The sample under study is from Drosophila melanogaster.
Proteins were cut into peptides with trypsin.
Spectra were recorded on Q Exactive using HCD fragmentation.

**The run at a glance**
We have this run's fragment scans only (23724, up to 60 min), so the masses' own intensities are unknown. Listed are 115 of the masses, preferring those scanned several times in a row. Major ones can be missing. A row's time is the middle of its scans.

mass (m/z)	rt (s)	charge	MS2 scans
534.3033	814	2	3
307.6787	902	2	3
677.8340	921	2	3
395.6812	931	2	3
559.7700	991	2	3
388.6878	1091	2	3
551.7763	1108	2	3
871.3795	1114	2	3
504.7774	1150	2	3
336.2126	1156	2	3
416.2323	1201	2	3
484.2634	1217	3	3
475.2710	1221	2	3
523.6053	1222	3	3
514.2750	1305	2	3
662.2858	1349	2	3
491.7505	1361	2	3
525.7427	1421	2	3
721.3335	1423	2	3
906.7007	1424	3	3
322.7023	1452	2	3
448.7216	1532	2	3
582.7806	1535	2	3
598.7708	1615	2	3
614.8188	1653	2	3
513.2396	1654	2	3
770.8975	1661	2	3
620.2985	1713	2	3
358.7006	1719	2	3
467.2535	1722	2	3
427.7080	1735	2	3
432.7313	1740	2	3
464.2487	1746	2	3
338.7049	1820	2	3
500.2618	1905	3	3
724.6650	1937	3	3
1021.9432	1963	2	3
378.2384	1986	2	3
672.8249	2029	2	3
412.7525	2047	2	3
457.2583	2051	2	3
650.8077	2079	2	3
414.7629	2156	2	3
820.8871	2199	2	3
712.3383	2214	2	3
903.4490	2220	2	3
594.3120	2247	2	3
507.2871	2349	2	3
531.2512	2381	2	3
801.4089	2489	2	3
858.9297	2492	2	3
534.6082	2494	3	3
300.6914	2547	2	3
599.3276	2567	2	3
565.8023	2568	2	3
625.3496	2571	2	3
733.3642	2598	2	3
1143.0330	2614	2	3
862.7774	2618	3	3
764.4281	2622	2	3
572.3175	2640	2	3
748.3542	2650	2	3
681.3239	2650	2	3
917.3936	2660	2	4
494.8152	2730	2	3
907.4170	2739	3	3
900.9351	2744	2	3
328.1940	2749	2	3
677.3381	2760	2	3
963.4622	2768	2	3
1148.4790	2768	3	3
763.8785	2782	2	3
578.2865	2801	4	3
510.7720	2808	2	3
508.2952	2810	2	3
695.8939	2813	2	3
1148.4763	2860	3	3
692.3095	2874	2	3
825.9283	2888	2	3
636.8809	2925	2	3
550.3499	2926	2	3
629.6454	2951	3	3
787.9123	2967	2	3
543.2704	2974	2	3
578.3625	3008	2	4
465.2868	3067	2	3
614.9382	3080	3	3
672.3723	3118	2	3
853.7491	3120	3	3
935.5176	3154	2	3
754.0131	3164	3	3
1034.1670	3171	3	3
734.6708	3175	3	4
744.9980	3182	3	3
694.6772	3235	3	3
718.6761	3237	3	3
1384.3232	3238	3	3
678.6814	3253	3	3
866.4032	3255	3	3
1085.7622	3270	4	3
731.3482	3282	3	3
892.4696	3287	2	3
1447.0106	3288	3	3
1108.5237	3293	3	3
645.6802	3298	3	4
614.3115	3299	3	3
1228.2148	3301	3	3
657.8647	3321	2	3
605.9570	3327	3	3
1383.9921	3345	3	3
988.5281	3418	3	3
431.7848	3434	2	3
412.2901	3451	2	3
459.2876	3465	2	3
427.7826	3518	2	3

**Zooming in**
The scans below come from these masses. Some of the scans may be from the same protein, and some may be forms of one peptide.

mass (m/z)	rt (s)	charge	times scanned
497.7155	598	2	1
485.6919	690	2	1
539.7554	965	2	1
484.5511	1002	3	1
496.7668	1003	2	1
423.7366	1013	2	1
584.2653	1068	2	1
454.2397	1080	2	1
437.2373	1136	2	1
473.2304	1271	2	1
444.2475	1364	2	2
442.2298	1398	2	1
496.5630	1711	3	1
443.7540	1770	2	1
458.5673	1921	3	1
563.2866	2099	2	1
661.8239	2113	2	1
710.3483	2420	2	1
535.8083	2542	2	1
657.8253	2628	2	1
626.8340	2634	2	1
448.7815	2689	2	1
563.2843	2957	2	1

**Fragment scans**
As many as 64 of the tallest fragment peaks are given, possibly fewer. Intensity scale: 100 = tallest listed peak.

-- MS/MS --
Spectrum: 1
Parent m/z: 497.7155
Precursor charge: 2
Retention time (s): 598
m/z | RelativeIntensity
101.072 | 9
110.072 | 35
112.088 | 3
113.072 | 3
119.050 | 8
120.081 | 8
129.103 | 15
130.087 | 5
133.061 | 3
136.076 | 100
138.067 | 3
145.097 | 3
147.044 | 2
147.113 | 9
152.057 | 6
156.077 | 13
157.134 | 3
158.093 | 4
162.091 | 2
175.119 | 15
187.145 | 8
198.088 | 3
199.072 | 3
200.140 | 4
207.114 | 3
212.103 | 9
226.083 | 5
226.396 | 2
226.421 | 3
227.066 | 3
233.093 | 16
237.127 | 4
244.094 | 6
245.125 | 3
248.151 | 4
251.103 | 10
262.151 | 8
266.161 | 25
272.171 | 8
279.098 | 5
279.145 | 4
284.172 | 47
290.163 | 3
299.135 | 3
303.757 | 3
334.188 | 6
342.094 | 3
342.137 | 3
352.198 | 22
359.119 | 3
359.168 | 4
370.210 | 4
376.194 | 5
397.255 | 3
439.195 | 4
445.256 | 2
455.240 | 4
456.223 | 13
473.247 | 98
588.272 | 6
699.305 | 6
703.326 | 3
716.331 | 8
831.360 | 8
Sequence: YDQDPNSR [99%]
Source protein: Protein 4.1 homolog (cora, Q9V8R9)
Annotated peaks: 175.119 y1; 262.151 y2; 376.194 y3; 473.247 y4; 237.127 y4^2; 588.272 y5; 716.331 y6; 831.360 y7; 279.098 b2; 158.093 y1-NH3; 245.125 y2-NH3; 359.168 y3-NH3; 455.240 y4-H2O; 456.223 y4-NH3; 699.305 y6-NH3; 251.103 a2; 212.103 int. PN; 244.094 int. DQ; 299.135 int. PNS; 359.119 int. DQD; 101.072 imm Q; 112.088 imm R-NH3; 136.076 imm Y

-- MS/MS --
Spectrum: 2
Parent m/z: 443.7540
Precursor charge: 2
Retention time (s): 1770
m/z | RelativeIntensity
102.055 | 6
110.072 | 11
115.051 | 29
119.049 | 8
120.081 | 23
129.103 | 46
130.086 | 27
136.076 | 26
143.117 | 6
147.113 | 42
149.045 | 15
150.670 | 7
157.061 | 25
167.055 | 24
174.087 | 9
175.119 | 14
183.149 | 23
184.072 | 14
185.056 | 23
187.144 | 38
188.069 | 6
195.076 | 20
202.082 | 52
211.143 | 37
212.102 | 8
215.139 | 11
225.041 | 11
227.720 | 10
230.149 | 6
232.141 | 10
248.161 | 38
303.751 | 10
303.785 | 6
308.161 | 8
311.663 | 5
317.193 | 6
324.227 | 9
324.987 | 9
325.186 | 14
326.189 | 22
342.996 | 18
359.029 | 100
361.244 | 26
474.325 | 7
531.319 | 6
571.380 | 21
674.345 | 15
Sequence: SNNPLLTK [99%]
Source protein: MAP kinase-activated protein kinase 2 (MAPk-Ak2, P49071)
Annotated peaks: 147.113 y1; 248.161 y2; 361.244 y3; 474.325 y4; 571.380 y5; 202.082 b2; 129.103 y1-H2O; 130.086 y1-NH3; 230.149 y2-H2O; 184.072 b2-H2O; 185.056 b2-NH3; 174.087 a2; 324.227 int. PLL; 325.186 int. NPL

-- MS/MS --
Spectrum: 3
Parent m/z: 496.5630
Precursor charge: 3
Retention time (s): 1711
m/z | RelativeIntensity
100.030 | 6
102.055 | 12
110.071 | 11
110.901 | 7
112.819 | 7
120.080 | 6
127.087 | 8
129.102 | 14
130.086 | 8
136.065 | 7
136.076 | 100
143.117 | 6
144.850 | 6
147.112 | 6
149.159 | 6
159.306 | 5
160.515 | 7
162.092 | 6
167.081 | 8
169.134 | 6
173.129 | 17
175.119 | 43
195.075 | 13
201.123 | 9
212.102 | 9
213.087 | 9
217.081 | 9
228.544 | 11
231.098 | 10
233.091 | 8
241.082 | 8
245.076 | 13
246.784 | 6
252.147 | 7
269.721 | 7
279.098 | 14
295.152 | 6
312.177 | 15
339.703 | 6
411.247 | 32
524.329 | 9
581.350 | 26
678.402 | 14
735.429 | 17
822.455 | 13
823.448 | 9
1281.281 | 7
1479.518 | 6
Sequence: EEYDESGPGIVHR [99%]
Source protein: Actin-57B (Act57B, P53501)
Annotated peaks: 175.119 y1; 312.177 y2; 411.247 y3; 524.329 y4; 581.350 y5; 678.402 y6; 339.703 y6^2; 735.429 y7; 822.455 y8; 295.152 y2-NH3; 241.082 b2-H2O; 102.055 a1; 231.098 a2; 212.102 int. GPG; 217.081 int. ES; 245.076 int. DE; 279.098 int. YD; 110.071 imm H; 136.076 imm Y

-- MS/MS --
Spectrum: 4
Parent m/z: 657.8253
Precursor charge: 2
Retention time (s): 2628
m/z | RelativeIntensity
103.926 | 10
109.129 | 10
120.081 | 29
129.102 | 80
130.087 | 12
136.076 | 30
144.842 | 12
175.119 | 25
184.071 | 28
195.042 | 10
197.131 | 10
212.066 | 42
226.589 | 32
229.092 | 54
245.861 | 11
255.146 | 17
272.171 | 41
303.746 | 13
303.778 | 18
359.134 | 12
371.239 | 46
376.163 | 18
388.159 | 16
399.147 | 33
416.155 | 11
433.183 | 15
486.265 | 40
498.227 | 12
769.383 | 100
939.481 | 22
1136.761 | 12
Sequence: NNFGIPADDVPR [99%]
Source protein: Fatty acid synthase (FASN3, Q7PLB8)
Annotated peaks: 175.119 y1; 272.171 y2; 371.239 y3; 486.265 y4; 769.383 y7; 939.481 y9; 229.092 b2; 376.163 b3; 433.183 b4; 255.146 y2-NH3; 212.066 b2-NH3; 359.134 b3-NH3; 416.155 b4-NH3; 399.147 int. PADD; 120.081 imm F

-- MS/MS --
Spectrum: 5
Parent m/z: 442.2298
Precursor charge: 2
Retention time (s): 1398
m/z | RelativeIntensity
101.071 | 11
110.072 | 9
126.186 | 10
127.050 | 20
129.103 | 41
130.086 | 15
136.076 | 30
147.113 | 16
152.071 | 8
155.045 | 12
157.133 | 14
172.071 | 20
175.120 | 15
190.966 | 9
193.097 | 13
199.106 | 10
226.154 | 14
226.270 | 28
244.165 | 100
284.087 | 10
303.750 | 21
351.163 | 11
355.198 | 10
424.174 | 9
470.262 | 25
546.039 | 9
Sequence: GNELPEPK [98%]
Source protein: Atlastin (atl, Q9VC57)
Annotated peaks: 147.113 y1; 244.165 y2; 470.262 y4; 172.071 b2; 129.103 y1-H2O; 130.086 y1-NH3; 226.154 y2-H2O; 355.198 y3-H2O; 155.045 b2-NH3; 284.087 b3-NH3

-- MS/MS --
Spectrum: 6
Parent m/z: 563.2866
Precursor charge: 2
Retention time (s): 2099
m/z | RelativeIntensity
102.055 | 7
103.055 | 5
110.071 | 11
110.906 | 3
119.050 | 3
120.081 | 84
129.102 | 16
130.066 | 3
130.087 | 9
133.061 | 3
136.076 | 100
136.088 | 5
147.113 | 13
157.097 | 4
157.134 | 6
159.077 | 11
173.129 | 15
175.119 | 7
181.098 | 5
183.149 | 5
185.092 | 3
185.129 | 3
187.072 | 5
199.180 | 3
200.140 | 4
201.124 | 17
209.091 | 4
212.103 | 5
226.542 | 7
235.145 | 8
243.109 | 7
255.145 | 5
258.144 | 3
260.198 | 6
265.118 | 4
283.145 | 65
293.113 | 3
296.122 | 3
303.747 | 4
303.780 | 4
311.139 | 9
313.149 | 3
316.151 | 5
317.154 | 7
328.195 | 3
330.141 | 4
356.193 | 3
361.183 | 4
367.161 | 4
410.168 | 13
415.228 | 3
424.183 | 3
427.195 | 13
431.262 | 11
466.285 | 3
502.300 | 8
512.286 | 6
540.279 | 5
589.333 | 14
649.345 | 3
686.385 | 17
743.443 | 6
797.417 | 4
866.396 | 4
Sequence: FYEPSAGNIK [90%]
Source protein: Mitochondrial potassium channel ATP-binding subunit (Dmel\CG1824, Q9VYL5)
Annotated peaks: 147.113 y1; 260.198 y2; 431.262 y4; 502.300 y5; 589.333 y6; 686.385 y7; 311.139 b2; 129.102 y1-H2O; 130.087 y1-NH3; 797.417 y8-H2O; 283.145 a2; 157.097 int. PS-CO; 159.077 int. SA; 185.092 int. PS; 243.109 int. AGN; 265.118 int. YE-CO; 293.113 int. YE; 313.149 int. PSAG; 330.141 int. SAGN; 356.193 int. AGNI; 427.195 int. PSAGN; 540.279 int. PSAGNI; 102.055 imm E; 120.081 imm F; 136.076 imm Y

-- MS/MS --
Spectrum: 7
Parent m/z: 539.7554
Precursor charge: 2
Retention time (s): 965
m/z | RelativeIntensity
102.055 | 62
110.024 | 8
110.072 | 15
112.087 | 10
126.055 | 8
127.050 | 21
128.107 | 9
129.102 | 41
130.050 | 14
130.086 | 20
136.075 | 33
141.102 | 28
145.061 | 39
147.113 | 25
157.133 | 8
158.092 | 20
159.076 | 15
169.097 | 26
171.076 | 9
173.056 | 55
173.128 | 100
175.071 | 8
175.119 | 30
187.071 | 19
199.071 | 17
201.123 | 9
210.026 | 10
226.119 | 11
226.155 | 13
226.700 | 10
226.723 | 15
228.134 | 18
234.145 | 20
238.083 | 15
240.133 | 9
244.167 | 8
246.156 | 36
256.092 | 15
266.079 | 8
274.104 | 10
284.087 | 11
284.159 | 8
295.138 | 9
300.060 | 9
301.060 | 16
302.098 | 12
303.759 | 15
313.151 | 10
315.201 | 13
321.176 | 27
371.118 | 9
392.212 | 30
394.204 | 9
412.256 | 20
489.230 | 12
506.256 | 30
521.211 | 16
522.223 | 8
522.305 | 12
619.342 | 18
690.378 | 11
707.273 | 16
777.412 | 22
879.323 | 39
Sequence: DGESALNASSK [99%]
Source protein: phosphoinositide 5-phosphatase (Synj, Q5U0V7)
Annotated peaks: 147.113 y1; 234.145 y2; 321.176 y3; 392.212 y4; 506.256 y5; 619.342 y6; 690.378 y7; 777.412 y8; 173.056 b2; 302.098 b3; 129.102 y1-H2O; 130.086 y1-NH3; 489.230 y5-NH3; 284.087 b3-H2O; 371.118 b4-H2O; 145.061 a2; 274.104 a3; 102.055 imm E

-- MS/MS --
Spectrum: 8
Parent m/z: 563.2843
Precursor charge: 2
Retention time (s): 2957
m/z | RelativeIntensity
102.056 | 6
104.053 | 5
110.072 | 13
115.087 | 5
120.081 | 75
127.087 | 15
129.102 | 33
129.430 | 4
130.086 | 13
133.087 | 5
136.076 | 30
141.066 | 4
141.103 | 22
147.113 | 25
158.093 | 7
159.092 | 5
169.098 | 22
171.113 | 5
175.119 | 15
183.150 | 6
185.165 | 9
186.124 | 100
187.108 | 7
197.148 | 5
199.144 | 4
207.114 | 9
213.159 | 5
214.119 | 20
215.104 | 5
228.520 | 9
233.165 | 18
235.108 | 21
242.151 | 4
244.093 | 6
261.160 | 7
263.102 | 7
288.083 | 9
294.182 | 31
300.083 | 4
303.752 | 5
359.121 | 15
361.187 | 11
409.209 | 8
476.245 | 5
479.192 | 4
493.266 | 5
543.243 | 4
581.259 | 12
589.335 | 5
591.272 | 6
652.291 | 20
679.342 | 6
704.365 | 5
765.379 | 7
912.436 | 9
Sequence: NVFIAGDDFK [99%]
Source protein: Inositol-3-phosphate synthase (Inos, O97477)
Annotated peaks: 147.113 y1; 294.182 y2; 409.209 y3; 581.259 y5; 652.291 y6; 765.379 y7; 214.119 b2; 361.187 b3; 129.102 y1-H2O; 130.086 y1-NH3; 186.124 a2; 233.165 int. FI-CO; 235.108 int. DF-CO; 242.151 int. IAG; 244.093 int. AGD; 261.160 int. FI; 263.102 int. DF; 288.083 int. GDD; 359.121 int. AGDD; 120.081 imm F

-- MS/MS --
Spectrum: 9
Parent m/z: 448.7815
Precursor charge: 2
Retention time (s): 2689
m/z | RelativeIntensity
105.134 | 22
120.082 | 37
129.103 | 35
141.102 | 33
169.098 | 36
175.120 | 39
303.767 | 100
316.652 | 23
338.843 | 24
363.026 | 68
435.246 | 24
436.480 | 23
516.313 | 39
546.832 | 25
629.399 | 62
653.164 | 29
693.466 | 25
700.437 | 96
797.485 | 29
Sequence: VPALEIVR [99%]
Source protein: Pyrimidodiazepine synthase (se, Q9VSL3) (or a close relative)
Annotated peaks: 175.120 y1; 516.313 y4; 629.399 y5; 700.437 y6; 797.485 y7

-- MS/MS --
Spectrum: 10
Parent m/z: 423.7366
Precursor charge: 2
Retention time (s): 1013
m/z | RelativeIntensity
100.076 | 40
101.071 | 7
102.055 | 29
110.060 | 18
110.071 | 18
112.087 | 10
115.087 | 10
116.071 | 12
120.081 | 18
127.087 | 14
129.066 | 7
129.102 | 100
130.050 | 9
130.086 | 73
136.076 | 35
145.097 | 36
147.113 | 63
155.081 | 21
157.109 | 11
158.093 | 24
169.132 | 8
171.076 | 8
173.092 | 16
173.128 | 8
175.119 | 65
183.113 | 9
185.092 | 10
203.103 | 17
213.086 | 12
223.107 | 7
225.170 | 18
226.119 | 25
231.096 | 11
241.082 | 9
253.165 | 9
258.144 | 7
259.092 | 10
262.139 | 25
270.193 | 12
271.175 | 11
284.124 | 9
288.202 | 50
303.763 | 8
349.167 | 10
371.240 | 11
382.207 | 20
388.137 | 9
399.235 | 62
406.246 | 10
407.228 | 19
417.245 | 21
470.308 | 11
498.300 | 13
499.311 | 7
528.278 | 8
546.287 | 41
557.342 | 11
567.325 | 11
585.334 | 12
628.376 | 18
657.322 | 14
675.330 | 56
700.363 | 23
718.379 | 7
Sequence: RLEVSDK [95%]; else IREVSDK [5%]
Source protein: Atlastin (atl, Q9VC57)
Annotated peaks (first sequence): 147.113 y1; 262.139 y2; 349.167 y3; 270.193 b2; 399.235 b3; 498.300 b4; 585.334 b5; 700.363 b6; 129.102 y1-H2O; 130.086 y1-NH3; 253.165 b2-NH3; 382.207 b3-NH3; 567.325 b5-H2O; 371.240 a3; 470.308 a4; 557.342 a5; 102.055 imm E; 112.087 imm R-NH3

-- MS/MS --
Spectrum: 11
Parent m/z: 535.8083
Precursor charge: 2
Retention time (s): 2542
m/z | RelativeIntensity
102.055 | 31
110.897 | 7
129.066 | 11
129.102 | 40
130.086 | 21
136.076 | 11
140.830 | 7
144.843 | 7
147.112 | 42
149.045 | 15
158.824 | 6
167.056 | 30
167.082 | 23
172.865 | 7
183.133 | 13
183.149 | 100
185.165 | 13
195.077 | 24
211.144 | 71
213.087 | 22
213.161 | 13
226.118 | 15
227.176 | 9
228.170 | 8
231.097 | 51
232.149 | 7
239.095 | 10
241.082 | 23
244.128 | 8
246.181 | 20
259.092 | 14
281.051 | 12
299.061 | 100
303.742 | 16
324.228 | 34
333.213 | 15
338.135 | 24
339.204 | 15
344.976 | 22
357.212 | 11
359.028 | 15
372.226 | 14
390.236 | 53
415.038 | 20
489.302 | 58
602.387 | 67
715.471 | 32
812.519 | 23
Sequence: EEPLLVGSVK [99%]
Source protein: Fatty acid synthase (FASN3, Q7PLB8)
Annotated peaks: 147.112 y1; 246.181 y2; 333.213 y3; 390.236 y4; 489.302 y5; 602.387 y6; 715.471 y7; 812.519 y8; 259.092 b2; 129.102 y1-H2O; 130.086 y1-NH3; 228.170 y2-H2O; 372.226 y4-H2O; 241.082 b2-H2O; 338.135 b3-H2O; 102.055 a1; 231.097 a2; 183.149 int. PL-CO; 185.165 int. LV-CO; 211.144 int. PL; 213.161 int. LV; 226.118 int. VGS-H2O; 227.176 int. LL; 244.128 int. VGS; 324.228 int. PLL; 357.212 int. LVGS

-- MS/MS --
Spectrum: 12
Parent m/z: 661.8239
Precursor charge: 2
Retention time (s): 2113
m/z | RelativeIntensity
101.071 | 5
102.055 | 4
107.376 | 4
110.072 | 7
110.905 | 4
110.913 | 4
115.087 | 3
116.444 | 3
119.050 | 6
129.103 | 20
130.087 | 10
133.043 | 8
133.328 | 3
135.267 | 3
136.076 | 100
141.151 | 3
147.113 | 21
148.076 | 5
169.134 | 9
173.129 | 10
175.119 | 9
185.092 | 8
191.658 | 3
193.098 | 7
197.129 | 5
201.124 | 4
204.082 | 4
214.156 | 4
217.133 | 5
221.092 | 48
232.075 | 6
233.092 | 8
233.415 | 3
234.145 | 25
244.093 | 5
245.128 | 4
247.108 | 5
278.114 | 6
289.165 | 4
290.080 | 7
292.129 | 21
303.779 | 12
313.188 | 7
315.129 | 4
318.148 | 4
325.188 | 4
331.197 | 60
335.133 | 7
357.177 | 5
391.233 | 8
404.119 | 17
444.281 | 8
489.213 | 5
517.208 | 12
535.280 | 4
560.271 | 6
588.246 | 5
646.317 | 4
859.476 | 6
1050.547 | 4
Sequence: YGAAC(+57.02)ENIIPSK [99%]
Source protein: HL01515p (Dmel\CG5973, Q9VM11)
Annotated peaks: 147.113 y1; 234.145 y2; 331.197 y3; 444.281 y4; 221.092 b2; 292.129 b3; 129.103 y1-H2O; 130.087 y1-NH3; 313.188 y3-H2O; 193.098 a2; 185.092 int. PS; 204.082 int. AC(+57.02)-CO; 232.075 int. AC(+57.02); 244.093 int. EN; 290.080 int. C(+57.02)E; 357.177 int. ENI; 517.208 int. C(+57.02)ENI; 102.055 imm E; 133.043 imm C(cam); 136.076 imm Y

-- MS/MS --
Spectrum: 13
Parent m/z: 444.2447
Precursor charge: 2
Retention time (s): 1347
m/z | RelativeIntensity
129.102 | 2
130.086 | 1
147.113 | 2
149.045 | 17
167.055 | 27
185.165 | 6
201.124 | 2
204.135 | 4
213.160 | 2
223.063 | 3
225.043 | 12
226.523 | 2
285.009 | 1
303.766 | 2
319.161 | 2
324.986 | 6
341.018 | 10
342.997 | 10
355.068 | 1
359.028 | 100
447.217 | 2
Sequence: LVEVGADGK [90%]
Source protein: Fatty acid synthase (FASN3, Q7PLB8)
Annotated peaks: 147.113 y1; 204.135 y2; 319.161 y3; 447.217 y5; 213.160 b2; 129.102 y1-H2O; 130.086 y1-NH3; 185.165 a2

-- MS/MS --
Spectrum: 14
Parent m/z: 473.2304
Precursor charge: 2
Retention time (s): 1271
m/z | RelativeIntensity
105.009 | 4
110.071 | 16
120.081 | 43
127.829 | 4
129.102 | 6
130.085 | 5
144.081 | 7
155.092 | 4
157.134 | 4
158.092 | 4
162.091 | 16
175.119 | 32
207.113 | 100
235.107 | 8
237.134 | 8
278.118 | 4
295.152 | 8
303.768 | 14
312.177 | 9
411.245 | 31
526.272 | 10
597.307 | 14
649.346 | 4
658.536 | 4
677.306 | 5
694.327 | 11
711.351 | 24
Sequence: SFNADVHR [99%]
Source protein: Large ribosomal subunit protein uL18 (RpL5, Q9W5R8)
Annotated peaks: 175.119 y1; 312.177 y2; 411.245 y3; 526.272 y4; 597.307 y5; 711.351 y6; 235.107 b2; 158.092 y1-NH3; 295.152 y2-NH3; 694.327 y6-NH3; 207.113 a2; 237.134 int. VH; 110.071 imm H; 120.081 imm F

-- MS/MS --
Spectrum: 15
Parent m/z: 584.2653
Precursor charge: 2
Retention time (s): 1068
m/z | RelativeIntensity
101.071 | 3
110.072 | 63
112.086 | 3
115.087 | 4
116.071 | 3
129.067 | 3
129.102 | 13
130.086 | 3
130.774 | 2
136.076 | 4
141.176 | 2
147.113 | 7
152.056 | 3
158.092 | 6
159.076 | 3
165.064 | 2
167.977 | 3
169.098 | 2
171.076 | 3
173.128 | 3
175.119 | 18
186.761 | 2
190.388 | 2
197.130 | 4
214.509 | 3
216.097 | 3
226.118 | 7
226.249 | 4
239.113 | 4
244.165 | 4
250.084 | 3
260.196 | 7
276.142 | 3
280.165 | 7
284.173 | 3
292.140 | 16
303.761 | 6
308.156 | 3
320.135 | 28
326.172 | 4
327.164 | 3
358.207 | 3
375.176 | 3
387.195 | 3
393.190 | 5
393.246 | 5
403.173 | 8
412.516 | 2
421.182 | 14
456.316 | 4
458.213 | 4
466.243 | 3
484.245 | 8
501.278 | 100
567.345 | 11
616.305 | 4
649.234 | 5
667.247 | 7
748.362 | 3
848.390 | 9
Sequence: (-17.03)-QAHTMDPQTR [99%]
Source protein: Fatty acid synthase (FASN3, Q7PLB8)
Annotated peaks: 175.119 y1; 501.278 y4; 616.305 y5; 848.390 y7; 320.135 b3; 421.182 b4; 667.247 b6; 158.092 y1-NH3; 387.195 y3-NH3; 165.064 b2-H2O; 403.173 b4-H2O; 649.234 b6-H2O; 292.140 a3; 393.190 a4; 226.118 int. PQ; 239.113 int. HT; 327.164 int. PQT; 101.071 imm Q; 110.072 imm H; 112.086 imm R-NH3

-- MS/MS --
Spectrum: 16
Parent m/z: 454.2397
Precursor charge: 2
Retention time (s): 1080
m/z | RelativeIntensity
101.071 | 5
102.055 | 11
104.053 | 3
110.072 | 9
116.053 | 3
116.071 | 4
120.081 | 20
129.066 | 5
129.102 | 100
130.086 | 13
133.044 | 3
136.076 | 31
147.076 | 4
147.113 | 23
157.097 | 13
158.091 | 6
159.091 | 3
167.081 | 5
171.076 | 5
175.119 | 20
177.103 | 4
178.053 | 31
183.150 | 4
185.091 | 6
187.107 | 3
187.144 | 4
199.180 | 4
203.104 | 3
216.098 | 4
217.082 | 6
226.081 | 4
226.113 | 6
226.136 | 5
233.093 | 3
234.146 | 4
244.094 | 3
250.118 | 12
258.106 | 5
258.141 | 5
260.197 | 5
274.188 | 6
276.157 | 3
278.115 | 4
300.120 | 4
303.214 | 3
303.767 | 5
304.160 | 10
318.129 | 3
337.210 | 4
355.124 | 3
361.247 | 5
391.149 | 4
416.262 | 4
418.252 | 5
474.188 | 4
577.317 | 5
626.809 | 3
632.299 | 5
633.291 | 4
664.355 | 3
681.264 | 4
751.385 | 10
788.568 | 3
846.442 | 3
Sequence: GVSSTDTLK [99%]
Source protein: Protein mini spindles (msps, Q9VEZ3)
Annotated peaks: 147.113 y1; 260.197 y2; 361.247 y3; 577.317 y5; 664.355 y6; 751.385 y7; 157.097 b2; 130.086 y1-NH3; 129.102 a2; 300.120 int. TDT-H2O; 318.129 int. TDT

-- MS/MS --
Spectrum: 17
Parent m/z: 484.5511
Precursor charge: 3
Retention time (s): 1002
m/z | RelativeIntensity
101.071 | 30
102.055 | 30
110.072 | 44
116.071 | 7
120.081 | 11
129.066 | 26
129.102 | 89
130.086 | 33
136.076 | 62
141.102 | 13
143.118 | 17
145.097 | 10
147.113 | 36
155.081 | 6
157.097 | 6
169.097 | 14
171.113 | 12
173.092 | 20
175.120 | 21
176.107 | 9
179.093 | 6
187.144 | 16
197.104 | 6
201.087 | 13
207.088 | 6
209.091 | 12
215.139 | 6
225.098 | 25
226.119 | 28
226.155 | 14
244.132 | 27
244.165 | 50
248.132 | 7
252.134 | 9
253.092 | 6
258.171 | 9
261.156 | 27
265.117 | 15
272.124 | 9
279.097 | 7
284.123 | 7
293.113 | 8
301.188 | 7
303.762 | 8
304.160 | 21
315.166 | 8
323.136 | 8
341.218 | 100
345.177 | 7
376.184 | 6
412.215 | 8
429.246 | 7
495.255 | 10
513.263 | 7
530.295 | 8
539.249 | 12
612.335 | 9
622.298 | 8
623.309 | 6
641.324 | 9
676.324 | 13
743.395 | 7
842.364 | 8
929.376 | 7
Sequence: AGGLSHSTSDYDNK [99%]
Source protein: Sorting nexin (SH3PX1, Q9NCC3)
Annotated peaks: 147.113 y1; 261.156 y2; 376.184 y3; 539.249 y4; 842.364 y7; 929.376 y8; 129.066 b2; 129.102 y1-H2O; 130.086 y1-NH3; 244.132 y2-NH3; 101.071 a2; 315.166 int. GGLS; 110.072 imm H; 136.076 imm Y

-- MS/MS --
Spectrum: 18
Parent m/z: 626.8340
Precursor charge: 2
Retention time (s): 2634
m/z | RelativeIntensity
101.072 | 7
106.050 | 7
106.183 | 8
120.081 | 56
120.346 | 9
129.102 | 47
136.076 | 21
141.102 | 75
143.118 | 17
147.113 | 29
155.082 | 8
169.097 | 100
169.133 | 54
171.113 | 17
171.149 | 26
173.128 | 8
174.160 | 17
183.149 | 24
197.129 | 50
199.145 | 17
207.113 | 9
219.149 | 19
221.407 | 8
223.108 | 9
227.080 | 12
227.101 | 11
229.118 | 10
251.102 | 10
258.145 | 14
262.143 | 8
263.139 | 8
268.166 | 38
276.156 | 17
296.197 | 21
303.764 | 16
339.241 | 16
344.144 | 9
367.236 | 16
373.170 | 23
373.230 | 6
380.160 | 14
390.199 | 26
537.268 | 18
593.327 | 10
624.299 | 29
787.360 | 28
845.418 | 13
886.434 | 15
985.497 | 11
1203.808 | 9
Sequence: APVVVYSFNEK [99%]
Source protein: Fatty acid synthase (FASN3, Q7PLB8)
Annotated peaks: 147.113 y1; 276.156 y2; 390.199 y3; 537.268 y4; 624.299 y5; 787.360 y6; 886.434 y7; 985.497 y8; 169.097 b2; 268.166 b3; 367.236 b4; 129.102 y1-H2O; 258.145 y2-H2O; 373.170 y3-NH3; 141.102 a2; 339.241 a4; 169.133 int. PV-CO; 171.149 int. VV-CO; 197.129 int. PV; 199.145 int. VV; 223.108 int. YS-CO; 251.102 int. YS; 263.139 int. VY; 296.197 int. PVV; 120.081 imm F; 136.076 imm Y

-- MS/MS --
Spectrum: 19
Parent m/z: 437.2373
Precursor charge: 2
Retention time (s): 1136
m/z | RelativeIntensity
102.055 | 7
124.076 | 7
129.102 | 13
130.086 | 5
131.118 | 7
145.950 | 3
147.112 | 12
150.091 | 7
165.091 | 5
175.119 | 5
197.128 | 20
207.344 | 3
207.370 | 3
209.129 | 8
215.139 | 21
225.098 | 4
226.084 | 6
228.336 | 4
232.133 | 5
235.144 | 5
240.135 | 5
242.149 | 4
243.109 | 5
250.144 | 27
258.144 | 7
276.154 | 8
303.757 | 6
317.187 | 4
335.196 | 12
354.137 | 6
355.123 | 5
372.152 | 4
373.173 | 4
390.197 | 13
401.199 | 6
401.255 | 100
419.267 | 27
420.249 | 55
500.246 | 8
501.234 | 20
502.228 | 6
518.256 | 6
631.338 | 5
Sequence: ELIQNEK [99%]
Source protein: HL01515p (Dmel\CG5973, Q9VM11)
Annotated peaks: 147.112 y1; 276.154 y2; 390.197 y3; 518.256 y4; 631.338 y5; 129.102 y1-H2O; 130.086 y1-NH3; 258.144 y2-H2O; 373.173 y3-NH3; 500.246 y4-H2O; 501.234 y4-NH3; 102.055 a1; 215.139 a2; 354.137 int. QNE-H2O; 372.152 int. QNE

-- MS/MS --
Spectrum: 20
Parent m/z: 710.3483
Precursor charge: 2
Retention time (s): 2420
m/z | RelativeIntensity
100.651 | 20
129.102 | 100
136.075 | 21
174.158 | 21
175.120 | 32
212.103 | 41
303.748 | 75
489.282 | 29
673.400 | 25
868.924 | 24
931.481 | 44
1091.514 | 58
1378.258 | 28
Sequence: ATGVC(+57.02)EEALSNIR [90%]
Source protein: Mitochondrial potassium channel ATP-binding subunit (Dmel\CG1824, Q9VYL5)
Annotated peaks: 175.120 y1; 489.282 y4; 673.400 y6; 931.481 y8; 1091.514 y9; 212.103 b3-H2O

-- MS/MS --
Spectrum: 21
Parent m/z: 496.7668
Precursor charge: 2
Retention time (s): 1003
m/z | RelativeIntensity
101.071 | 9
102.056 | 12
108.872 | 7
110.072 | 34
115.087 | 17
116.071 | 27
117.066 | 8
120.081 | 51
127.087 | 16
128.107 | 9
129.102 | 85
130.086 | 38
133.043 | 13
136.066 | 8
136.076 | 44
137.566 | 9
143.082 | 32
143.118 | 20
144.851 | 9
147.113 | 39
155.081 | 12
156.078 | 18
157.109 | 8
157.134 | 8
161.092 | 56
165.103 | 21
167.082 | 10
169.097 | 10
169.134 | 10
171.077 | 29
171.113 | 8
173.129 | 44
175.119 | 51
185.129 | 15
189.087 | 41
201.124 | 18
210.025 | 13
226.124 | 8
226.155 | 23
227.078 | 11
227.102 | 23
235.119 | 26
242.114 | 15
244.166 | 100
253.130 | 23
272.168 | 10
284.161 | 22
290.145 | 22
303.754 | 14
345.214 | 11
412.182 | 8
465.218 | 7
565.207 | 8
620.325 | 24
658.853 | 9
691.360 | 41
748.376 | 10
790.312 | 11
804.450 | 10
Sequence: TSIASTSTPK [99%]
Source protein: Protein TAPT1 homolog (CG7218, Q9VED0)
Annotated peaks: 147.113 y1; 244.166 y2; 345.214 y3; 620.325 y6; 691.360 y7; 804.450 y8; 189.087 b2; 129.102 y1-H2O; 130.086 y1-NH3; 226.155 y2-H2O; 171.077 b2-H2O; 284.161 b3-H2O; 161.092 a2

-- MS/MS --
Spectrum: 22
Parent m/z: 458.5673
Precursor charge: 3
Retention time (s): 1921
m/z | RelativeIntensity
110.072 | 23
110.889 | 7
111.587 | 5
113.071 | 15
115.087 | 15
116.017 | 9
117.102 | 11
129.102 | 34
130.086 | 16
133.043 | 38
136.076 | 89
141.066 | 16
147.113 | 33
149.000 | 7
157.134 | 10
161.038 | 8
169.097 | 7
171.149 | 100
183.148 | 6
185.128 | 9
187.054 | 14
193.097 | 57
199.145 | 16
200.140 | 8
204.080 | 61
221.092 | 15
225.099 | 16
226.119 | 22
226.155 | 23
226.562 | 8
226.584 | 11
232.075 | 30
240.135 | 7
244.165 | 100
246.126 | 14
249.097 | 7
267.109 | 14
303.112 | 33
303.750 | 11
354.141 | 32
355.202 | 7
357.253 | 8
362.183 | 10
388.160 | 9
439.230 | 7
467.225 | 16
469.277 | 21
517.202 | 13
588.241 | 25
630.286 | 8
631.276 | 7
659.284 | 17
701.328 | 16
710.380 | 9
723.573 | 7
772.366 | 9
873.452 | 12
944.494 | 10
Sequence: VVC(+57.02)AAYSHELPK [99%]
Source protein: Large ribosomal subunit protein uL18 (RpL5, Q9W5R8)
Annotated peaks: 147.113 y1; 244.165 y2; 357.253 y3; 710.380 y6; 873.452 y7; 944.494 y8; 199.145 b2; 129.102 y1-H2O; 130.086 y1-NH3; 226.155 y2-H2O; 171.149 a2; 303.112 int. C(+57.02)AA; 354.141 int. SHE; 388.160 int. YSH; 467.225 int. SHEL; 517.202 int. YSHE; 110.072 imm H; 133.043 imm C(cam); 136.076 imm Y

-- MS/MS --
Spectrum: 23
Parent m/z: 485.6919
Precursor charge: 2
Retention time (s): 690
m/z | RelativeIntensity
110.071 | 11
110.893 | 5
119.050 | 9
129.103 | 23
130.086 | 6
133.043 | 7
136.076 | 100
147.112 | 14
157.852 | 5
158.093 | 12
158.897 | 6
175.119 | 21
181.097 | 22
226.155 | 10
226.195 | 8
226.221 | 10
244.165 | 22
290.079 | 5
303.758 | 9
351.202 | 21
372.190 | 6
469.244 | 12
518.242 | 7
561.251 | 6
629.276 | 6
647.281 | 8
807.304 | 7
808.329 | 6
Sequence: YC(+57.02)EC(+57.02)NPK [99%]
Source protein: LD29171p (Sec71, Q9VJW1)
Annotated peaks: 147.112 y1; 244.165 y2; 518.242 y4; 647.281 y5; 807.304 y6; 129.103 y1-H2O; 130.086 y1-NH3; 226.155 y2-H2O; 629.276 y5-H2O; 290.079 int. C(+57.02)E; 133.043 imm C(cam); 136.076 imm Y

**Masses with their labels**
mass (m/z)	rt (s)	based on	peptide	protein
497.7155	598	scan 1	YDQDPNSR	cora
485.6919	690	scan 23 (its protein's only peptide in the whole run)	YC(+57.02)EC(+57.02)NPK	Sec71 (rests on one peptide)
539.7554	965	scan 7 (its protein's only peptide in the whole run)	DGESALNASSK	Synj (rests on one peptide)
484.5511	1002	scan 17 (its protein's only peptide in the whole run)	AGGLSHSTSDYDNK	SH3PX1 (rests on one peptide)
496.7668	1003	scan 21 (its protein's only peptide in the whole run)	TSIASTSTPK	CG7218 (rests on one peptide)
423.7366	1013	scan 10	RLEVSDK	atl
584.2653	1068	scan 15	(-17.03)-QAHTMDPQTR	FASN3
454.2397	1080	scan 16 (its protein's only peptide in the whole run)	GVSSTDTLK	msps (rests on one peptide)
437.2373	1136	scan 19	ELIQNEK	HL01515p (Q9VM11)
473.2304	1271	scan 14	SFNADVHR	RpL5
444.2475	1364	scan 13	LVEVGADGK	FASN3
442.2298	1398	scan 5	GNELPEPK	atl
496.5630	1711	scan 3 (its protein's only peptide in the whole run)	EEYDESGPGIVHR	Act57B (rests on one peptide)
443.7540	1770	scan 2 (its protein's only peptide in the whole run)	SNNPLLTK	MAPk-Ak2 (rests on one peptide)
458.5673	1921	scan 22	VVC(+57.02)AAYSHELPK	RpL5
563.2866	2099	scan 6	FYEPSAGNIK	Mitochondrial potassium channel ATP-binding subunit (Q9VYL5)
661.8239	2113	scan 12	YGAAC(+57.02)ENIIPSK	HL01515p (Q9VM11)
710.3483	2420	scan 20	ATGVC(+57.02)EEALSNIR	Mitochondrial potassium channel ATP-binding subunit (Q9VYL5)
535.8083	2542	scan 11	EEPLLVGSVK	FASN3
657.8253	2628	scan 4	NNFGIPADDVPR	FASN3
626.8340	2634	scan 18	APVVVYSFNEK	FASN3
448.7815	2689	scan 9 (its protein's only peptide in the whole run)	VPALEIVR	se (or a close relative) (rests on one peptide)
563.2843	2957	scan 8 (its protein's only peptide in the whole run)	NVFIAGDDFK	Inos (rests on one peptide)

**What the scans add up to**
- Scans 4, 11, 13, 15 and 18: 5 peptides of Fatty acid synthase (FASN3, Q7PLB8). These scans cover residues 88-97, 334-343, 429-440, 1168-1176 and 1327-1337 of its 2394 residues.
- Scans 5 and 10: 2 peptides of Atlastin (atl, Q9VC57). These scans cover residues 214-220 and 313-320 of its 541 residues.
- Scans 6 and 20: 2 peptides of Mitochondrial potassium channel ATP-binding subunit (Dmel\CG1824, Q9VYL5). These scans cover residues 320-332 and 513-522 of its 761 residues.
- Scans 12 and 19: 2 peptides of HL01515p (Dmel\CG5973, Q9VM11). These scans cover residues 59-65 and 104-115 of its 311 residues.
- Scans 14 and 22: 2 peptides of Large ribosomal subunit protein uL18 (RpL5, Q9W5R8). These scans cover residues 74-85 and 189-196 of its 299 residues.